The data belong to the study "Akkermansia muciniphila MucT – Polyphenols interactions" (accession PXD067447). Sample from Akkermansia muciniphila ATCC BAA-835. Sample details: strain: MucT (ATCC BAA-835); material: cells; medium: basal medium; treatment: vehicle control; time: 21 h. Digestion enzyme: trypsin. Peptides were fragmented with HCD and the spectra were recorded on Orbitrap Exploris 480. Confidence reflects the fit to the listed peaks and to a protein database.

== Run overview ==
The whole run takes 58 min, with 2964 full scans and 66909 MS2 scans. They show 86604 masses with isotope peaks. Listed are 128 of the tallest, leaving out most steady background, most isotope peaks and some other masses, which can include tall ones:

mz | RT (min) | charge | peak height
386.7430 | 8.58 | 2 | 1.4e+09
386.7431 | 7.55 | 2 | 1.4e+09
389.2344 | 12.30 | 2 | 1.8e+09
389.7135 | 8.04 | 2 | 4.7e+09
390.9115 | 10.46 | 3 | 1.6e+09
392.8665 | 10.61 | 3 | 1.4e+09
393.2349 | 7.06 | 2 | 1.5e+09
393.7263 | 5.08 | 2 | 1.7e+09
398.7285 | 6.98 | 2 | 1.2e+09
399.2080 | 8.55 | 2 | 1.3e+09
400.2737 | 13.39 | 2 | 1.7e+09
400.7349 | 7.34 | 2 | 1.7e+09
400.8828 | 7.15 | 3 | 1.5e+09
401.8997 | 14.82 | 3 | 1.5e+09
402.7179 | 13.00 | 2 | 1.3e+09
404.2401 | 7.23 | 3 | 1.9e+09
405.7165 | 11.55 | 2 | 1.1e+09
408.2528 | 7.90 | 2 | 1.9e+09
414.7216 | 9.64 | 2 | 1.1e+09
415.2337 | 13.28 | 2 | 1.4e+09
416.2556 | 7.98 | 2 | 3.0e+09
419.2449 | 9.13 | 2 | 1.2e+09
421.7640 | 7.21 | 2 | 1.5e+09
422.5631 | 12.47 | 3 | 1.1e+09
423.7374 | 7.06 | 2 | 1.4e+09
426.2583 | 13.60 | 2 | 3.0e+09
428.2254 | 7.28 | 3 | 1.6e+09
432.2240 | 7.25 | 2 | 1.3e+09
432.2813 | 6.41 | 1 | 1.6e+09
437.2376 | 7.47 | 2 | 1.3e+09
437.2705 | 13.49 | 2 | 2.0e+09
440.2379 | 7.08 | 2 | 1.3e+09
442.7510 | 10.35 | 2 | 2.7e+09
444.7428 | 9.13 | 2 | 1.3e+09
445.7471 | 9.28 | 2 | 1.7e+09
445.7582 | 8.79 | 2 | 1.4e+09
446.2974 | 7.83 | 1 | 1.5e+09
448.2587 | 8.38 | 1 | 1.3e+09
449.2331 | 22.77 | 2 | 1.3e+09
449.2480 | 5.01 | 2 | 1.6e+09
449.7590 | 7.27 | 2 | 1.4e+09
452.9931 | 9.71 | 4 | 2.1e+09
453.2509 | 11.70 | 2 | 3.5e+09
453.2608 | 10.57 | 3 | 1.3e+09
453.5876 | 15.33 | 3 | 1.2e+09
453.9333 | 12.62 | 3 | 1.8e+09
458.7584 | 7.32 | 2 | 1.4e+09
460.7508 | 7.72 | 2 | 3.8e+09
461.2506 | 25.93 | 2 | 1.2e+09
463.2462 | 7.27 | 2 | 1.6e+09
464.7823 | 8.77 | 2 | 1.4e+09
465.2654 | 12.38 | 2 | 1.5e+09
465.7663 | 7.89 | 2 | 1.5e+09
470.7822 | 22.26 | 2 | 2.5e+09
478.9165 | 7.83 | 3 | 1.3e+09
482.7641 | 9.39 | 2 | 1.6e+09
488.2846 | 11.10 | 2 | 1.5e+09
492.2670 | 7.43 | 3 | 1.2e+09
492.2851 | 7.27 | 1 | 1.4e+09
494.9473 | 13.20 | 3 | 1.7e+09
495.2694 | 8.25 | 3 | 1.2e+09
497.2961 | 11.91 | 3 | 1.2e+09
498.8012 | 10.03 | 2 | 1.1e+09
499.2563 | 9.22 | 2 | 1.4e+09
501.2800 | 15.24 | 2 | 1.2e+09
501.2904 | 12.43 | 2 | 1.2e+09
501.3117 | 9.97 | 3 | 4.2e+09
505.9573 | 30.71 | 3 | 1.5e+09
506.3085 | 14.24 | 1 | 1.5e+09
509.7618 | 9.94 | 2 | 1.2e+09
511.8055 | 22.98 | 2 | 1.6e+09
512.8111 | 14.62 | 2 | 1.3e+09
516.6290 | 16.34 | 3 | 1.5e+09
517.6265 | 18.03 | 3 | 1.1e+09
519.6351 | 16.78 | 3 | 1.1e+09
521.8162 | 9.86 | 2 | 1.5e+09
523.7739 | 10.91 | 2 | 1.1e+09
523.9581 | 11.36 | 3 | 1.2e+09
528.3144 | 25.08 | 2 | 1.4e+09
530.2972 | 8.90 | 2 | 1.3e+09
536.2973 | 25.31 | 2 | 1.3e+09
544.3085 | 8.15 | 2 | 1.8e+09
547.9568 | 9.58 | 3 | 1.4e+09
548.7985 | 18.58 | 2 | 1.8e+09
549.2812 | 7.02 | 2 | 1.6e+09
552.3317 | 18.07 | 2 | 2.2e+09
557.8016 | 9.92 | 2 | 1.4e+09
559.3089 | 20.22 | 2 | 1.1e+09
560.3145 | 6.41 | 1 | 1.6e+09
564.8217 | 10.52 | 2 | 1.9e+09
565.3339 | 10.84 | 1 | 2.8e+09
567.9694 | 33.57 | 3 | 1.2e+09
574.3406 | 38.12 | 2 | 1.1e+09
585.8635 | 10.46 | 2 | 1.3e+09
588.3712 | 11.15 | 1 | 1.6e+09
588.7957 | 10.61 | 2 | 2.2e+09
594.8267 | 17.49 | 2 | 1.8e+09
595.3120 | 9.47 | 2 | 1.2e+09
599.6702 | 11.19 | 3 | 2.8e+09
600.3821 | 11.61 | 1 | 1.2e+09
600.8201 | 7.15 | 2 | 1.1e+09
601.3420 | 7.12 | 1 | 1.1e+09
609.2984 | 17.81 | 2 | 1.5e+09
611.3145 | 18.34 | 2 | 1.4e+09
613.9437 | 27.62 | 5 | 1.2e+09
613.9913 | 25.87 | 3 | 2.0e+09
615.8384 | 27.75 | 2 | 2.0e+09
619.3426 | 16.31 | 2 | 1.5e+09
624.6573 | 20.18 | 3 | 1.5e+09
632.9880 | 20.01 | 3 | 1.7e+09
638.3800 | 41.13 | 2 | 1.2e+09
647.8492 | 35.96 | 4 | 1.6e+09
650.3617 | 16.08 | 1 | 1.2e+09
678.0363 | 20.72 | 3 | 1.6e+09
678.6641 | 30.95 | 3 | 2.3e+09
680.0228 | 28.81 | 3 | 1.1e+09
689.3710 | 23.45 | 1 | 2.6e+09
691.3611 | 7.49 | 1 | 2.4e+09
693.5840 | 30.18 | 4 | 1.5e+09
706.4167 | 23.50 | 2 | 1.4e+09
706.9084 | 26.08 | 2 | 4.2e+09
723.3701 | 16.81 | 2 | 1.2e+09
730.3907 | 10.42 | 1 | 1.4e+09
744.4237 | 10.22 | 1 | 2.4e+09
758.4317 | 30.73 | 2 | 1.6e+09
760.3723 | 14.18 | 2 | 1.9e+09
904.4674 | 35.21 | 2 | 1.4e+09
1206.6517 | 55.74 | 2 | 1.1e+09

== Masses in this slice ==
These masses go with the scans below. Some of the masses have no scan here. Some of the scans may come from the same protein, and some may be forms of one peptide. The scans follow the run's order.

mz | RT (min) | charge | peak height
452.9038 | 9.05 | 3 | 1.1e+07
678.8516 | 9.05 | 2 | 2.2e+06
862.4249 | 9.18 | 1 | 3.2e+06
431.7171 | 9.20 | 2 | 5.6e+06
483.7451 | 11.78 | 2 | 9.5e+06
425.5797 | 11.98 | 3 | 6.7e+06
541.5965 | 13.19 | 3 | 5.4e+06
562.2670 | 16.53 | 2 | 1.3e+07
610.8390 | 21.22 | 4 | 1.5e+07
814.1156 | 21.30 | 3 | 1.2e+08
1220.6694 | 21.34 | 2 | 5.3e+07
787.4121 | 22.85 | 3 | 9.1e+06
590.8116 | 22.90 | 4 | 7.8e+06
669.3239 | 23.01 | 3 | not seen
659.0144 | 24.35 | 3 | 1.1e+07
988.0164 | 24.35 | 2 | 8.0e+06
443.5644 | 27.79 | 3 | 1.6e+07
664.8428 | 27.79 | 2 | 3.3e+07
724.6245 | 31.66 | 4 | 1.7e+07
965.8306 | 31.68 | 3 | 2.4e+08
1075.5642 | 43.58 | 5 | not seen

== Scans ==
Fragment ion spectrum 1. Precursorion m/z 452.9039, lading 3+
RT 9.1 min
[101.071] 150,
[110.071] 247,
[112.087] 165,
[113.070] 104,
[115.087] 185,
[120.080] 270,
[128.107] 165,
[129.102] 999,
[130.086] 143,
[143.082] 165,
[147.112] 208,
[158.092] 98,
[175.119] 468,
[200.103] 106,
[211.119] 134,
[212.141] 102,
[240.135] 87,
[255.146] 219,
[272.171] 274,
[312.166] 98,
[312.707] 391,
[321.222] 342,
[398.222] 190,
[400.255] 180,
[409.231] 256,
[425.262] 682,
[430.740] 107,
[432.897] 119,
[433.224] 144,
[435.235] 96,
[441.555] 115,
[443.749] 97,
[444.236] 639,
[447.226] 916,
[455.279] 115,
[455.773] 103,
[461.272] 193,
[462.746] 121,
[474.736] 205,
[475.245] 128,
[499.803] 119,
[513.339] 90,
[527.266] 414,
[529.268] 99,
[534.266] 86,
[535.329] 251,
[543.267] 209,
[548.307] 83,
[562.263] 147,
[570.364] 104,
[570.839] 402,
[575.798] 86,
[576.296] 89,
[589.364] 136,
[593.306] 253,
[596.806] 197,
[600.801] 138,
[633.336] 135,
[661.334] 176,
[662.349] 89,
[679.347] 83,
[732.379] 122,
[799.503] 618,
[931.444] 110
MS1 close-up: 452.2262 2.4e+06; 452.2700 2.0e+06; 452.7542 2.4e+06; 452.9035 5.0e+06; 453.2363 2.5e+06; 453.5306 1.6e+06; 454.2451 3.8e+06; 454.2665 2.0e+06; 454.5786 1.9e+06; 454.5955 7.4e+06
Possible peptides: {"FREEVMRHPR": 0.99}
Identified fragments:
447.23,parent-NH3^3
175.12,y1
527.27,y8^2
272.17,y2
120.08,immonium F
409.23,y3
110.07,immonium H
255.15,y2-NH3
543.27,b8^2
474.74,b7^2
596.81,y9-NH3^2
398.22,y6^2
661.33,b5
112.09,immonium R-NH3
562.26,b4
433.22,b3
633.34,a5
462.75,y7^2
931.44,b7-NH3
158.09,y1-NH3
534.27,b8-H2O^2
548.31,y4-NH3
679.35,y5-NH3

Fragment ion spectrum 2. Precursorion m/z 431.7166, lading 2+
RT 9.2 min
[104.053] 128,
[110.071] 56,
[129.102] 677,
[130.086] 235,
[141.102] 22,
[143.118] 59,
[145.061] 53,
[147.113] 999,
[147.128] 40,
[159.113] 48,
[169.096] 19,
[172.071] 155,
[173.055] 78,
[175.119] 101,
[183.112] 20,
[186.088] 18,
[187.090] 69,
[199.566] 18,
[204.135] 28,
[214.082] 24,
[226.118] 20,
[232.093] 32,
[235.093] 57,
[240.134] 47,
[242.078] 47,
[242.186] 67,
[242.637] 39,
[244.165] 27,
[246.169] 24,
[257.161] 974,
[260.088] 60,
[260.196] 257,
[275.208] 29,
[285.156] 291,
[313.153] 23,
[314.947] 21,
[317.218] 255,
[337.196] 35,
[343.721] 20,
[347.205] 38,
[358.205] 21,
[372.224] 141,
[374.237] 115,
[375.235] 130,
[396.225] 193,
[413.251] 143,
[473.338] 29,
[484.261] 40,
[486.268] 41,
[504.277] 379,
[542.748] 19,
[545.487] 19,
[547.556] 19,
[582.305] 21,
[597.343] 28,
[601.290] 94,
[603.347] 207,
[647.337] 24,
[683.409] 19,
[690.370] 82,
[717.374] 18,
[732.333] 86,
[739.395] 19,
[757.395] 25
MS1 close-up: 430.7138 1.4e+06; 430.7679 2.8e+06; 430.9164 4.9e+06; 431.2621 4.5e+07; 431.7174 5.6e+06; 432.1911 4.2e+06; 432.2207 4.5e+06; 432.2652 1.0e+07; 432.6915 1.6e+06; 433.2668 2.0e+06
Possible peptides: {"DGSVETVR": 0.99}
Identified fragments:
257.16,y2-NH3
504.28,y4
603.35,y5
375.24,y3
175.12,y1
173.06,b2
260.09,b3
145.06,a2
242.08,b3-H2O
486.27,y4-H2O
232.09,a3
358.21,y3-NH3

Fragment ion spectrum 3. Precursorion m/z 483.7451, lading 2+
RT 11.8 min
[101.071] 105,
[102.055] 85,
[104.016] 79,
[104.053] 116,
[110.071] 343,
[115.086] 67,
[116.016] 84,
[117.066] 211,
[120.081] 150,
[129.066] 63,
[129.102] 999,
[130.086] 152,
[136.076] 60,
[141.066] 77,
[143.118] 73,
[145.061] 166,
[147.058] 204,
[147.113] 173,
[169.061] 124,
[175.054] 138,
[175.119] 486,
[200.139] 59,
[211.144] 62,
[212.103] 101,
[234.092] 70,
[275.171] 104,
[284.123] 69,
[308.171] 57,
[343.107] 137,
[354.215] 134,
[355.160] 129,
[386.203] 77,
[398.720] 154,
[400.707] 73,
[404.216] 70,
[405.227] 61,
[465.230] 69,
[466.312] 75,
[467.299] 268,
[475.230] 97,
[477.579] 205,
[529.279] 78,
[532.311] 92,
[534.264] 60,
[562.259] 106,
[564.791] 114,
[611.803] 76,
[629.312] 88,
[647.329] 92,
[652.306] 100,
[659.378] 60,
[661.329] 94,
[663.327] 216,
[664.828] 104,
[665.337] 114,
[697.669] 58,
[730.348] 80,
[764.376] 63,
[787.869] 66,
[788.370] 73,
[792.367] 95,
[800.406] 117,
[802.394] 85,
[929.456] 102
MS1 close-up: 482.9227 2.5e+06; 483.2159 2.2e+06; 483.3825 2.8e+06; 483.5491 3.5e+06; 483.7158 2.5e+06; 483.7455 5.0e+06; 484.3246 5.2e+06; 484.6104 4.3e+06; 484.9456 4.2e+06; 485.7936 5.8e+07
Possible peptides: {"FREEVMR": 0.45, "other": 0.55}
Identified fragments:
175.12,y1
120.08,immonium F
104.05,immonium M
562.26,b4
475.23,parent-NH3^2
792.37,b6
661.33,b5
102.06,immonium E
764.38,a6
405.23,y3
534.26,y4

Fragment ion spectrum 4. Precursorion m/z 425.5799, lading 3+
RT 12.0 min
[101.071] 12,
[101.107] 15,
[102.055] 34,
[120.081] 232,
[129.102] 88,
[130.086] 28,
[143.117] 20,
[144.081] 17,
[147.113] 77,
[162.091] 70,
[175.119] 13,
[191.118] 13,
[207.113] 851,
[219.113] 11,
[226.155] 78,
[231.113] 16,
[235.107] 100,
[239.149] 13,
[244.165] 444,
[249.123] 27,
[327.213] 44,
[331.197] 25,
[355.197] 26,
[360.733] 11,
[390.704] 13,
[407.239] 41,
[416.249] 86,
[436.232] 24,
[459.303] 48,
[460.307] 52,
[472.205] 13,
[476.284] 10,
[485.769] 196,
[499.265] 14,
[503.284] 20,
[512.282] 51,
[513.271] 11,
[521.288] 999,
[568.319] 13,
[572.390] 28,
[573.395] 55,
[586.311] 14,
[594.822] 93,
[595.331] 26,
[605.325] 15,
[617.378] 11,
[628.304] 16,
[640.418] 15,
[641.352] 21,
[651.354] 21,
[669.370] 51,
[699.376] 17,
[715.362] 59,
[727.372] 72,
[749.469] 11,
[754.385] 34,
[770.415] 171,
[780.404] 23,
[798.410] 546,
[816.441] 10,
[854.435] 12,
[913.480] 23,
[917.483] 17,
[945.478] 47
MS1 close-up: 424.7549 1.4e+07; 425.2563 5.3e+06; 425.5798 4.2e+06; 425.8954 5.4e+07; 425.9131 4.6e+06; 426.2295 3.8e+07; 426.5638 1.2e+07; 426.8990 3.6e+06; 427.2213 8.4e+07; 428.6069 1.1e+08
Possible peptides: {"VHVAPLQQAPSK": 0.75, "VHVAPLQQASPK": 0.10}
Identified fragments for the first candidate:
129.10,y1-H2O
147.11,y1
512.28,y5-H2O
407.24,b4
130.09,y1-NH3
331.20,y3
101.11,immonium K
101.07,immonium Q
513.27,y5-NH3
617.38,b6

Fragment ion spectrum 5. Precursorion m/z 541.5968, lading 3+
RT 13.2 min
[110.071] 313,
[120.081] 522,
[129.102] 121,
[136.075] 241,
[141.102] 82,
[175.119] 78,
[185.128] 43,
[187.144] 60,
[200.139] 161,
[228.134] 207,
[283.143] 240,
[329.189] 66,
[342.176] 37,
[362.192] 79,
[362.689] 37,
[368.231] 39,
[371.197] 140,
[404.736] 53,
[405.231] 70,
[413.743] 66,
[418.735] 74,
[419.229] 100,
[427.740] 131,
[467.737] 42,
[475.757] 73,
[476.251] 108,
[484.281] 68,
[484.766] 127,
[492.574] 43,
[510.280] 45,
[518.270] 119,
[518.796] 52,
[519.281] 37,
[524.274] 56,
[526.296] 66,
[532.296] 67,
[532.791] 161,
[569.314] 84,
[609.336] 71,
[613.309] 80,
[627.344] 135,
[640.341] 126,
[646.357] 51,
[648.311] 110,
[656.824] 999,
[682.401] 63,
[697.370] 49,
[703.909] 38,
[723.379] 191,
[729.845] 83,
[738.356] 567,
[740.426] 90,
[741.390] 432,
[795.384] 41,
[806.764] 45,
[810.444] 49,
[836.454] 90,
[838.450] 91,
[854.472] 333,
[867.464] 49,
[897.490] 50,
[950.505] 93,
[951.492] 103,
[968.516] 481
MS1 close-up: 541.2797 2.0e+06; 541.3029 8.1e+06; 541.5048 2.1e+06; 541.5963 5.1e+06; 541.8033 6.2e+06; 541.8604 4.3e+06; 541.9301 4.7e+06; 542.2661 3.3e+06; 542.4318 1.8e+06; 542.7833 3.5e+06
Possible peptides: {"FYSYRMEKGQTGR": 0.99}
Identified fragments:
656.82,y11^2
738.36,y12^2
120.08,immonium F
136.08,immonium Y
283.14,a2
518.27,y5
648.31,y11-NH3^2
729.85,y12-NH3^2
613.31,y10^2
175.12,y1
646.36,y6
492.57,y12^3

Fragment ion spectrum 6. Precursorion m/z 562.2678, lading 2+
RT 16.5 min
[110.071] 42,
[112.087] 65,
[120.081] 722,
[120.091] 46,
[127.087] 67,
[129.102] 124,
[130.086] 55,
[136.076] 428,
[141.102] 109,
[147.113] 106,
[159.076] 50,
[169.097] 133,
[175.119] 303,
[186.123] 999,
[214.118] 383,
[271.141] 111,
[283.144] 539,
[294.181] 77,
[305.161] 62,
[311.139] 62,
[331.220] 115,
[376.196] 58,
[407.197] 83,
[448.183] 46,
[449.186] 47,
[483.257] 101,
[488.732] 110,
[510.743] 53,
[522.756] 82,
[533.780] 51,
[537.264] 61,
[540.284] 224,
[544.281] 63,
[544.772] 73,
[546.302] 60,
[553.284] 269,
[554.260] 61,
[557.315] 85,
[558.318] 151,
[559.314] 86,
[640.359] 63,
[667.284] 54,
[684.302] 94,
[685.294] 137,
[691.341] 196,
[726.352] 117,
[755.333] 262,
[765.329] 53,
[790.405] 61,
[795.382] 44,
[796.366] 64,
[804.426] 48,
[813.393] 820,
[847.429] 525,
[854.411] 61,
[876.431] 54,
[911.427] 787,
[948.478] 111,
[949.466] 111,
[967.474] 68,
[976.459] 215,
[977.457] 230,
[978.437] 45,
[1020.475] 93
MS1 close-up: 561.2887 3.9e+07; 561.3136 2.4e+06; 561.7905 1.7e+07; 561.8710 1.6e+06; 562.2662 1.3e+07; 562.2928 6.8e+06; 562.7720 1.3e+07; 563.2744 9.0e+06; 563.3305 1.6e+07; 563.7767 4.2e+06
Possible peptides: {"FYSYRMEK": 0.98}
Identified fragments:
813.39,y6
120.08,immonium F
283.14,a2
136.08,immonium Y
977.46,y7 iso1
976.46,y7
129.10,y1-H2O
488.73,y7^2
147.11,y1
407.20,y3
112.09,immonium R-NH3
796.37,y6-NH3
311.14,b2
130.09,y1-NH3
795.38,y6-H2O

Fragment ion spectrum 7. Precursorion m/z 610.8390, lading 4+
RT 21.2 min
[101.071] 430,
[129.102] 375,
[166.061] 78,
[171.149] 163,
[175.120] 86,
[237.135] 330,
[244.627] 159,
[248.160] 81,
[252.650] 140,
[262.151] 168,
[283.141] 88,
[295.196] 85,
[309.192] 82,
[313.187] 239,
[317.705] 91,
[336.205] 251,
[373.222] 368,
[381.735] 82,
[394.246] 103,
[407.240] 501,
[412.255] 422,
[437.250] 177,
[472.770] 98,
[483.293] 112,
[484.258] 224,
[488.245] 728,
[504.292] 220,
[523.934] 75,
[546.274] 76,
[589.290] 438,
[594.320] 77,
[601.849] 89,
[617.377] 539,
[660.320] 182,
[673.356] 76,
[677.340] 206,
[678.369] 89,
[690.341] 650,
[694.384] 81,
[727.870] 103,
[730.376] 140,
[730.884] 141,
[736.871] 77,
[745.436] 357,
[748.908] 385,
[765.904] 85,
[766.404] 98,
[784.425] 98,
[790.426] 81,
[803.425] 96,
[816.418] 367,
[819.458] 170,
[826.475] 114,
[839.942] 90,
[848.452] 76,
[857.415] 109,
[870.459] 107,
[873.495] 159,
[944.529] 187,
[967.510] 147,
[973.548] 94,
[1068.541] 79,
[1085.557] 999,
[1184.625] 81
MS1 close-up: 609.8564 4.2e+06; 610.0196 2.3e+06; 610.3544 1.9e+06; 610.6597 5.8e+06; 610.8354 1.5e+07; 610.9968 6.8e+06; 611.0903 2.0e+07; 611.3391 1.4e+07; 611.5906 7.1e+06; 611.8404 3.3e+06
Possible peptides: {"VHVAPLQQAPSKVPANLTTPESR": 0.99}
Identified fragments:
1085.56,y10
488.25,y4
690.34,y6
617.38,b6
407.24,b4
589.29,y5
101.07,immonium Q
412.26,internal PSKV
748.91,y14^2
373.22,b7^2
745.44,b7
237.14,b2
336.21,b3
313.19,internal PSK
504.29,b5
944.53,b9
437.25,b8^2
819.46,b16^2
262.15,y2
244.63,y4^2
873.50,b8
252.65,b5^2
472.77,b9^2
784.43,y15^2
803.43,y7
839.94,y16-NH3^2
283.14,internal PAN
175.12,y1
309.19,b6^2
1184.63,y11
1068.54,y10-NH3
848.45,y16^2

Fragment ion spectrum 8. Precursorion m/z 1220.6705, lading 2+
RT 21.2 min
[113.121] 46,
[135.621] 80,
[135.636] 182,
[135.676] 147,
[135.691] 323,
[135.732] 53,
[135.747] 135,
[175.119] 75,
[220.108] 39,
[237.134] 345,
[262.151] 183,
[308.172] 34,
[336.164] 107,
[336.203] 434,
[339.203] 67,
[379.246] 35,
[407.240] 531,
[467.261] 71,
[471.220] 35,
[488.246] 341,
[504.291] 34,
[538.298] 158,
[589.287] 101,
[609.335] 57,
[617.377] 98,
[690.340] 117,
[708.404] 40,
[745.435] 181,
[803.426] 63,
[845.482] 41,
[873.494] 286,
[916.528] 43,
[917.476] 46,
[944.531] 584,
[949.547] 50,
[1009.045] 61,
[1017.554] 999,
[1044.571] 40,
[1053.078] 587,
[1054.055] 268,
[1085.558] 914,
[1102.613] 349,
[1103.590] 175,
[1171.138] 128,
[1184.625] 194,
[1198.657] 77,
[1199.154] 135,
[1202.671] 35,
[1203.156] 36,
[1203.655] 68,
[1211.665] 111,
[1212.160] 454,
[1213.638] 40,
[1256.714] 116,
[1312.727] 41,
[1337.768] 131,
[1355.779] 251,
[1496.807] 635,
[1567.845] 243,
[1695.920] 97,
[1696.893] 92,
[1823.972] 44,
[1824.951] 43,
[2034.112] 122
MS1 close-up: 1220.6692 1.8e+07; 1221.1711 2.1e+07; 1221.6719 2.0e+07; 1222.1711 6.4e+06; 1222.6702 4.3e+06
Same neutral mass as scan 7, at another charge and at about the same time. Recurring here: that scan's b9, y1, y2, y4, y6, y7, y10 and y11.
Possible peptides: {"VHVAPLQQAPSKVPANLTTPESR": 0.99}
Identified fragments:
1017.55,y19^2
1085.56,y10
1496.81,y14
1053.08,y20^2
944.53,b9
407.24,b4
1212.16,parent-NH3^2
336.20,b3
1102.61,y21^2
237.13,b2
488.25,y4
873.49,b8
1355.78,b13
1567.85,y15
1184.63,y11
262.15,y2
745.44,b7
538.30,internal PLQQA
1337.77,b13-H2O
1171.14,y22^2
2034.11,y19
690.34,y6
1256.71,b12
1211.67,parent-H2O^2
617.38,b6
175.12,y1
467.26,internal PLQQ
339.20,internal PLQ
803.43,y7
1009.05,y19-NH3^2
917.48,y8
1823.97,y17
1312.73,y12
379.25,a4
471.22,y4-NH3
308.17,internal HVA
504.29,b5

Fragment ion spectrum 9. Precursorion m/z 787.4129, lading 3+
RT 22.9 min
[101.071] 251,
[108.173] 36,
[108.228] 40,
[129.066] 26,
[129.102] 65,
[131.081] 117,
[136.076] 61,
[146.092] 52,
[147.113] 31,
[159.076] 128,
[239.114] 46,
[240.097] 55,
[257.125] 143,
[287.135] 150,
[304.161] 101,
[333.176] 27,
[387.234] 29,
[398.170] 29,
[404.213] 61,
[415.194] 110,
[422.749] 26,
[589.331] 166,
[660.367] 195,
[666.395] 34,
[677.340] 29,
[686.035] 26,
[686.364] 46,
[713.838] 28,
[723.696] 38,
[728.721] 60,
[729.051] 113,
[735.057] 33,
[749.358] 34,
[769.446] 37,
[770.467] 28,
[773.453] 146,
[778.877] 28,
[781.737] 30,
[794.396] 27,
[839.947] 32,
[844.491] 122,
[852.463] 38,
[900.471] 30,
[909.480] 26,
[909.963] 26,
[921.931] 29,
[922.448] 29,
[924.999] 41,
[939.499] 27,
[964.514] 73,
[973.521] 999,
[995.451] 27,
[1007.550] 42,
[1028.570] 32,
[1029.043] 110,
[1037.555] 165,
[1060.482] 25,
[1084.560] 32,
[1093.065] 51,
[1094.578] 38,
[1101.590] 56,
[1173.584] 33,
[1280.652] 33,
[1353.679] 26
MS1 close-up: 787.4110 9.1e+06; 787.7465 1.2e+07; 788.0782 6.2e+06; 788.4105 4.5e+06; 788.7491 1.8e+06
Possible peptides: {"SAQQPAVRLEGESYALAGKAGEK": 0.99}
Identified fragments:
973.52,y19^2
101.07,immonium Q
660.37,y7
589.33,y6
1037.56,y20^2
287.14,b3
773.45,y8
257.13,internal QQ
159.08,b2
844.49,y9
131.08,a2
415.19,b4
1029.04,y20-NH3^2
964.51,y19-H2O^2
129.10,y1-H2O
404.21,y4
136.08,immonium Y
1101.59,y21^2
1093.07,y21-NH3^2
1007.55,y10
925.00,y18^2
1094.58,y11
666.40,internal PAVRLE
1280.65,y13
839.95,y16^2
147.11,y1
781.74,parent-NH3^3
398.17,b4-NH3
387.23,y8^2
677.34,b13^2
333.18,y3
794.40,b15^2
422.75,y9^2
129.07,internal AG
1353.68,b13

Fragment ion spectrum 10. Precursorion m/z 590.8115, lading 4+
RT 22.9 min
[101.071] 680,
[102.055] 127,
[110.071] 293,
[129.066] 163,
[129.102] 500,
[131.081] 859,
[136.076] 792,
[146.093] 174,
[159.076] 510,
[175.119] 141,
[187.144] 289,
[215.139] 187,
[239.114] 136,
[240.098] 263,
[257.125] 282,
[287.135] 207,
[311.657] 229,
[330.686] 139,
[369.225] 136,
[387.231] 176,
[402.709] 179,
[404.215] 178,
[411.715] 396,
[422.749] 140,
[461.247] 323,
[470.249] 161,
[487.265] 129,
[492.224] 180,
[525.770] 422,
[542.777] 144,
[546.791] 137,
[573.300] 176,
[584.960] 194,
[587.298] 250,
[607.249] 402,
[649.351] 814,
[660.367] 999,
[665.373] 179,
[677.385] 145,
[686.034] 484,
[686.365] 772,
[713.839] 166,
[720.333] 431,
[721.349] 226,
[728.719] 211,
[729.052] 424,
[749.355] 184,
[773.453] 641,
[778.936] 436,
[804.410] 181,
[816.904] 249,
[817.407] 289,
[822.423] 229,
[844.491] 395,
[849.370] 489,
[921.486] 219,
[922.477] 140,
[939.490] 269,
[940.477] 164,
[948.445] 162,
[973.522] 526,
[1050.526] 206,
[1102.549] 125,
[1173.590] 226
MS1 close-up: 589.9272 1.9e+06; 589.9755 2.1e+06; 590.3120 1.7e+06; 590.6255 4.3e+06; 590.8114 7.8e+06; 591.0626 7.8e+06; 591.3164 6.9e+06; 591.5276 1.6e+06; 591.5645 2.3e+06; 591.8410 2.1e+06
The same neutral mass as scan 9, at another charge and at about the same time. Recurring here: scan 9's b3, y4, y7, y8, y8^2, y9, y9^2 and y19^2.
Possible peptides: {"SAQQPAVRLEGESYALAGKAGEK": 0.90}
Identified fragments:
660.37,y7
131.08,a2
649.35,y19^3
136.08,immonium Y
101.07,immonium Q
773.45,y8
973.52,y19^2
159.08,b2
129.10,y1-H2O
844.49,y9
287.14,b3
404.22,y4
387.23,y8^2
422.75,y9^2
330.69,y7^2
102.06,immonium E

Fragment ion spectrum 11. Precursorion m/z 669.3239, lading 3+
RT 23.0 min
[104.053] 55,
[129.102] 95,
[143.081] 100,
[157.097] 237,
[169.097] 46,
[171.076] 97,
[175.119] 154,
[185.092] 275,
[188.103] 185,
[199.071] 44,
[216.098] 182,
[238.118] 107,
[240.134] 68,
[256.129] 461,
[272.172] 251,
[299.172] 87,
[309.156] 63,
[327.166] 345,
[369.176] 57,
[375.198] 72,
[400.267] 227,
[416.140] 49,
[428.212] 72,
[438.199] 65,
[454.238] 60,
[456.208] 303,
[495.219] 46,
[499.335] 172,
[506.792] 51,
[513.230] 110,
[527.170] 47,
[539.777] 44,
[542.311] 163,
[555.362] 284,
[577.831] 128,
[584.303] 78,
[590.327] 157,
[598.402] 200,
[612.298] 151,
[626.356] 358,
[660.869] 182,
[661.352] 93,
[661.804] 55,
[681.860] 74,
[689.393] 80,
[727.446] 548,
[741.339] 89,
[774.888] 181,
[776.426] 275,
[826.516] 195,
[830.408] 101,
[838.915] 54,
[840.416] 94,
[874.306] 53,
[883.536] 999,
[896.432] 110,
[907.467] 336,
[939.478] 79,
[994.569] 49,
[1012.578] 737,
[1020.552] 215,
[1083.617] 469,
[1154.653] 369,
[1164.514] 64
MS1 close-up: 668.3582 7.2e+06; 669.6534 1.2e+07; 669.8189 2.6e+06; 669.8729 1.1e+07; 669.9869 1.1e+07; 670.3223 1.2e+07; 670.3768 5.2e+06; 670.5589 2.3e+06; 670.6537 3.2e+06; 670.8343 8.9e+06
Possible peptides: unassigned

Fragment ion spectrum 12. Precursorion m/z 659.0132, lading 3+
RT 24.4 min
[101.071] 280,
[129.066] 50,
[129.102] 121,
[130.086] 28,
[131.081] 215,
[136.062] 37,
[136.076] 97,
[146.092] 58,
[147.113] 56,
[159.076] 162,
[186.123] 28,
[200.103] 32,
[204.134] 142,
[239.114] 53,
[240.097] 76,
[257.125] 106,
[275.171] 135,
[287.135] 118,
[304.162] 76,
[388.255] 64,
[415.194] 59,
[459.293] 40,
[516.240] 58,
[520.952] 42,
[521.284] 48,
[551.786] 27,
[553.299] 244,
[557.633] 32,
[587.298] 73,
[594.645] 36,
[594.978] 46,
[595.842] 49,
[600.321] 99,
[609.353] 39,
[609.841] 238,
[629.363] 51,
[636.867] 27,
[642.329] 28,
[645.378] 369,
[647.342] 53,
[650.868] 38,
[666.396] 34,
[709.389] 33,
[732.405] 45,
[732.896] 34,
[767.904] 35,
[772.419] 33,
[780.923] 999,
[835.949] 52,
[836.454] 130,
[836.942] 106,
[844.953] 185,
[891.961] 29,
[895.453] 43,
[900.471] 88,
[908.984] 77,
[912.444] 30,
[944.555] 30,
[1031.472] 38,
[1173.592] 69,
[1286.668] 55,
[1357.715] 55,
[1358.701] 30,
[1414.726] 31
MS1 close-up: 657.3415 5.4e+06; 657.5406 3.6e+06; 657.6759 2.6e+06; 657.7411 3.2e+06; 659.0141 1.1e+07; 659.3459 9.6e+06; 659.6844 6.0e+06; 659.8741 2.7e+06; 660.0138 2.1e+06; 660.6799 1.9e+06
Compared with scan 9, the neutral mass is about 385.20 Da lighter. Recurring here: scan 9's b2, b3, b4 and y1. Shifted by that mass: scan 9's y6 to 204.13 (y2 here), y7 to 275.17 (y3 here), y8 to 388.26 (y4 here), y9 to 459.29 (y5 here), y11 to 709.39 (y7 here).
Possible peptides: {"SAQQPAVRLEGESYALAGK": 0.99}
Identified fragments:
780.92,y15^2
101.07,immonium Q
131.08,a2
844.95,y16^2
159.08,b2
204.13,y2
275.17,y3
129.10,y1-H2O
287.14,b3
257.13,internal QQ
136.08,immonium Y
900.47,y17-NH3^2
908.98,y17^2
388.26,y4
415.19,b4
147.11,y1
647.34,y12^2
835.95,y16-H2O^2
129.07,internal AG
895.45,y9
459.29,y5
666.40,internal PAVRLE
709.39,y7
200.10,internal AQ
130.09,y1-NH3
186.12,y2-H2O

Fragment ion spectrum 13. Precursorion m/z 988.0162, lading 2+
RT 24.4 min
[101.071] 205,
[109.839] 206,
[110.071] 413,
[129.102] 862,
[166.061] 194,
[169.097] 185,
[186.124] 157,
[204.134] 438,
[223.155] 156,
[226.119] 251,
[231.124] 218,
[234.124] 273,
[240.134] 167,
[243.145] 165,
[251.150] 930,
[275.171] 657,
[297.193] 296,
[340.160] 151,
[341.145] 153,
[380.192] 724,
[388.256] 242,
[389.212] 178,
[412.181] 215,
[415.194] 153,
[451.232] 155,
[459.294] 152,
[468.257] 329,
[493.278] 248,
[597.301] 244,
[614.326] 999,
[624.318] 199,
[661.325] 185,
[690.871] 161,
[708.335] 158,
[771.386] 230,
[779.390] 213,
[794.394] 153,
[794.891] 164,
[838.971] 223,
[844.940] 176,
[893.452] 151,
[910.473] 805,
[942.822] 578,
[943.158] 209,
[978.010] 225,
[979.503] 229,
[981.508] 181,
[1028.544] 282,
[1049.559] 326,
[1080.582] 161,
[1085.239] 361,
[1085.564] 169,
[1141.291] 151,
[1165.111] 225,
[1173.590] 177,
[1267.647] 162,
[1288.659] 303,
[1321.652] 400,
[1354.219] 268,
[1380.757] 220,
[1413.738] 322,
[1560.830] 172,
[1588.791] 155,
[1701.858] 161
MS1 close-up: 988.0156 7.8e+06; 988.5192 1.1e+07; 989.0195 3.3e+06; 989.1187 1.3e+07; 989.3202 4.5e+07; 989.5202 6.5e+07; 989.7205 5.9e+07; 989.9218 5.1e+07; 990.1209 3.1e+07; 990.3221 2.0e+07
Same neutral mass as scan 12, at another charge and at about the same time. Shared peaks include scan 12's b4, y2, y3, y4 and y5.
Possible peptides: {"SAQQPAVRLEGESYALAGK": 0.90}
Identified fragments:
129.10,y1-H2O
275.17,y3
204.13,y2
388.26,y4
979.50,parent-NH3^2
101.07,immonium Q
1560.83,y15
794.89,b15^2 iso1
1080.58,b10
186.12,y2-H2O
415.19,b4
794.39,b15^2
459.29,y5

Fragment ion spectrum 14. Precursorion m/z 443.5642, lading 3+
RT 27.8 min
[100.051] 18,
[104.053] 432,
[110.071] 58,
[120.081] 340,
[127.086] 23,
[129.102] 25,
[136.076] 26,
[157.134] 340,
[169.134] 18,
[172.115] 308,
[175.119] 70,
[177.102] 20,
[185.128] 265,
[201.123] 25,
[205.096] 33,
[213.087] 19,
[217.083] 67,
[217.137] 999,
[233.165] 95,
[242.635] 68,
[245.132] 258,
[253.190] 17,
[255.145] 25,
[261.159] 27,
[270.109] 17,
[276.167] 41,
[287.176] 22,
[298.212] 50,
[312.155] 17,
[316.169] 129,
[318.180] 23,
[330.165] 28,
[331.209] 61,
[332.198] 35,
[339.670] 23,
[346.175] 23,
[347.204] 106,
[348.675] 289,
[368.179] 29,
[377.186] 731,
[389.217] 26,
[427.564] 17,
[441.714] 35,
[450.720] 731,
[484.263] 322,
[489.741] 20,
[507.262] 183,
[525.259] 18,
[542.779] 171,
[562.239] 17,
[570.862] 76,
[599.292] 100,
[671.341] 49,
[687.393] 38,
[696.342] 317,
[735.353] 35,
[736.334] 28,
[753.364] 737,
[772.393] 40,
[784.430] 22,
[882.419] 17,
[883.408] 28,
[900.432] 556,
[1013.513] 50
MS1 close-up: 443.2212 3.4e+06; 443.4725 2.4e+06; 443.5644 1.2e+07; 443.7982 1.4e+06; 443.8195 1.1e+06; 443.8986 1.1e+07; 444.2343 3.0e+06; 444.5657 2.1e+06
Possible peptides: {"MLALFGPDHATR": 0.99}
Identified fragments:
217.14,a2
753.36,y7
377.19,y7^2
450.72,y8^2
900.43,y8
104.05,immonium M
120.08,immonium F
157.13,internal LA-CO
484.26,y4
696.34,y6
348.68,y6^2
185.13,internal LA
245.13,b2
507.26,y9^2
542.78,y10^2
316.17,b3
347.20,y3
599.29,y5
233.17,internal LF-CO
175.12,y1
242.64,y4^2
110.07,immonium H
298.21,internal LAL
1013.51,y9
276.17,y2
441.71,y8-H2O^2
332.20,internal ALF
735.35,y7-H2O
205.10,internal FG
368.18,y7-H2O^2
883.41,y8-NH3
736.33,y7-NH3
261.16,internal LF
389.22,internal ALFG
318.18,internal LFG
339.67,y6-H2O^2
177.10,internal FG-CO
213.09,internal PD
882.42,y8-H2O
270.11,internal GPD

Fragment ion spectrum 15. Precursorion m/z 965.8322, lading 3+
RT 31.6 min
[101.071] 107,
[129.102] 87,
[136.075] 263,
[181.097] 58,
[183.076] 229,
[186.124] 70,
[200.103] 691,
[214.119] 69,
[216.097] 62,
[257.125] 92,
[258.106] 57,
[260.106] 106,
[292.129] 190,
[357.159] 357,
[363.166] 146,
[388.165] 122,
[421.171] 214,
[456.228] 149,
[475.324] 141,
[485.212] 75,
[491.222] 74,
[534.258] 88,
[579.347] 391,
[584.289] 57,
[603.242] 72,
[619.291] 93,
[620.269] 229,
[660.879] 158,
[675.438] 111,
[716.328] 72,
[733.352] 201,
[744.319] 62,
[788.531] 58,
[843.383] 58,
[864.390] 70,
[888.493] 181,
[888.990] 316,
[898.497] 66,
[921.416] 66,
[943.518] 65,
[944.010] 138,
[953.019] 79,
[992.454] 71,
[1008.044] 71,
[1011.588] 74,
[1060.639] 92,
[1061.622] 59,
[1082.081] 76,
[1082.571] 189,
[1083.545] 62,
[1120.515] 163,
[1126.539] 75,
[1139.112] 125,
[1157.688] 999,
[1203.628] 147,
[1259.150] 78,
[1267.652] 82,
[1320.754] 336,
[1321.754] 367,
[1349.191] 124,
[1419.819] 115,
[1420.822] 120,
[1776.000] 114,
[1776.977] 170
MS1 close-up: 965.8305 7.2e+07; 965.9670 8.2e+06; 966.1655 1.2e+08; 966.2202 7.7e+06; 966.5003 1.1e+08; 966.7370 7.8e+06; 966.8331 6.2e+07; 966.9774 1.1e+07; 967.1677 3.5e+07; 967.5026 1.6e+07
Possible peptides: {"AQYQEIMQQPMQVYPGSQLTVSKIK": 0.99}
Identified fragments:
1157.69,y11
200.10,b2
579.35,y11^2
1321.75,y12 iso1
357.16,internal QPM
1320.75,y12
888.99,y16^2 iso1
136.08,immonium Y
183.08,b2-NH3
620.27,b5
421.17,internal YQE
733.35,b6
292.13,internal QY
888.49,y16^2
1120.52,b9
660.88,y12^2
456.23,internal PMQV
363.17,b3
475.32,y4
944.01,y17-NH3^2
388.17,internal MQQ
1420.82,y13 iso1
1419.82,y13
675.44,y6
101.07,immonium Q
260.11,internal MQ
619.29,internal PMQVY
1060.64,y10
257.13,internal QQ
534.26,internal YQEI
129.10,y1-H2O
1082.08,y19^2
491.22,b4
716.33,b6-NH3
603.24,b5-NH3
992.45,b8
1008.04,y18-NH3^2
864.39,b7
943.52,y17-H2O^2
216.10,internal SQ
788.53,y7

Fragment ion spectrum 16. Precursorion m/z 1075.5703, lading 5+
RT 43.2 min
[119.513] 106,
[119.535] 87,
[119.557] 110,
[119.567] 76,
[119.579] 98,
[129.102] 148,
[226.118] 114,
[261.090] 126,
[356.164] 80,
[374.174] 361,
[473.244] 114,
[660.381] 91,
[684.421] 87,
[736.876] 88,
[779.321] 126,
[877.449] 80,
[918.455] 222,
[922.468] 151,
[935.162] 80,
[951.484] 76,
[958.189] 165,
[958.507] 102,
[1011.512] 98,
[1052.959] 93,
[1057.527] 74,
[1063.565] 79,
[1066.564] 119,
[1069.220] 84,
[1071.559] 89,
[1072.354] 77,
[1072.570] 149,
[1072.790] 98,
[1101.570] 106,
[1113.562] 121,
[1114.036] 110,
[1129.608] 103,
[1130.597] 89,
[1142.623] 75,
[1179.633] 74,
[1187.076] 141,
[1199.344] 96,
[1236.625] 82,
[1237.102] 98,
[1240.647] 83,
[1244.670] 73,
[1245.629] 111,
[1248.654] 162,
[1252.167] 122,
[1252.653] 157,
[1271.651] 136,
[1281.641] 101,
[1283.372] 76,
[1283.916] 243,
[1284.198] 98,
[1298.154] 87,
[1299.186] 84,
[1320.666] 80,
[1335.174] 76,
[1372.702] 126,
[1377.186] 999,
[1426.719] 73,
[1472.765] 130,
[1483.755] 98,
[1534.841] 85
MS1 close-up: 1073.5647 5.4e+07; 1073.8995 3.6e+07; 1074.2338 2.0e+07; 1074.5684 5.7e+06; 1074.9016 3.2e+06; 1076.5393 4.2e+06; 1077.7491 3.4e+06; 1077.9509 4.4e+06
Possible peptides: unidentified

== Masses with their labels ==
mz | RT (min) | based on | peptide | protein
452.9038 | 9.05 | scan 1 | FREEVMRHPR | Carboxynorspermidine/carboxyspermidine decarboxylase (B2UM32)
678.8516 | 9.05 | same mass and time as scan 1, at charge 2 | FREEVMRHPR | Carboxynorspermidine/carboxyspermidine decarboxylase (B2UM32)
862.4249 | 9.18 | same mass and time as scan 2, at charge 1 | DGSVETVR | Carboxynorspermidine/carboxyspermidine decarboxylase (B2UM32)
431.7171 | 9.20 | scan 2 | DGSVETVR | Carboxynorspermidine/carboxyspermidine decarboxylase (B2UM32)
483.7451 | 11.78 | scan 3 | FREEVMR (only a guess) | Carboxynorspermidine/carboxyspermidine decarboxylase (B2UM32), if the peptide is right
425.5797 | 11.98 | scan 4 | VHVAPLQQAPSK (uncertain) | Sodium ion-translocating decarboxylase, beta subunit (B2UM99), if the peptide is right
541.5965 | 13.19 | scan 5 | FYSYRMEKGQTGR | Laccase domain-containing protein (B2UL47)
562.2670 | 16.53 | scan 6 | FYSYRMEK | Laccase domain-containing protein (B2UL47)
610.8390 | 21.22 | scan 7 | VHVAPLQQAPSKVPANLTTPESR | Sodium ion-translocating decarboxylase, beta subunit (B2UM99)
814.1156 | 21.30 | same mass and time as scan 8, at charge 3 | VHVAPLQQAPSKVPANLTTPESR | Sodium ion-translocating decarboxylase, beta subunit (B2UM99)
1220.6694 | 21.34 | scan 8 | VHVAPLQQAPSKVPANLTTPESR | Sodium ion-translocating decarboxylase, beta subunit (B2UM99)
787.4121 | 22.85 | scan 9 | SAQQPAVRLEGESYALAGKAGEK | Carboxynorspermidine/carboxyspermidine decarboxylase (B2UM32)
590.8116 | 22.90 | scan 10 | SAQQPAVRLEGESYALAGKAGEK | Carboxynorspermidine/carboxyspermidine decarboxylase (B2UM32)
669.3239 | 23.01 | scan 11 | unassigned | -
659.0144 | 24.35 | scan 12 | SAQQPAVRLEGESYALAGK | Carboxynorspermidine/carboxyspermidine decarboxylase (B2UM32)
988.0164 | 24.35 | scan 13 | SAQQPAVRLEGESYALAGK | Carboxynorspermidine/carboxyspermidine decarboxylase (B2UM32)
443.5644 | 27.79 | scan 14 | MLALFGPDHATR | Laccase domain-containing protein (B2UL47)
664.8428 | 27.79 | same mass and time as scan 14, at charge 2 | MLALFGPDHATR | Laccase domain-containing protein (B2UL47)
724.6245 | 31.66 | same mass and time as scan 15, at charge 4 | AQYQEIMQQPMQVYPGSQLTVSKIK | Sodium ion-translocating decarboxylase, beta subunit (B2UM99)
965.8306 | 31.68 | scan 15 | AQYQEIMQQPMQVYPGSQLTVSKIK | Sodium ion-translocating decarboxylase, beta subunit (B2UM99)
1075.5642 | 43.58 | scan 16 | unassigned | -

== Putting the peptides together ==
- Scans 1, 2, 9, 10, 12 and 13: 4 peptides of Carboxynorspermidine/carboxyspermidine decarboxylase (Amuc_1657, B2UM32). These scans cover residues 104-113, 297-319 and 381-388 of its 400 residues. Scan 3 may belong here too.
- Scans 5, 6 and 14: 3 peptides of Laccase domain-containing protein (Amuc_1498, B2UL47). These scans cover residues 199-223 of its 229 residues.
- Scans 7, 8 and 15: 2 peptides of Sodium ion-translocating decarboxylase, beta subunit (Amuc_0204, B2UM99). These scans cover residues 95-142 of its 554 residues. Scan 4 may belong here too.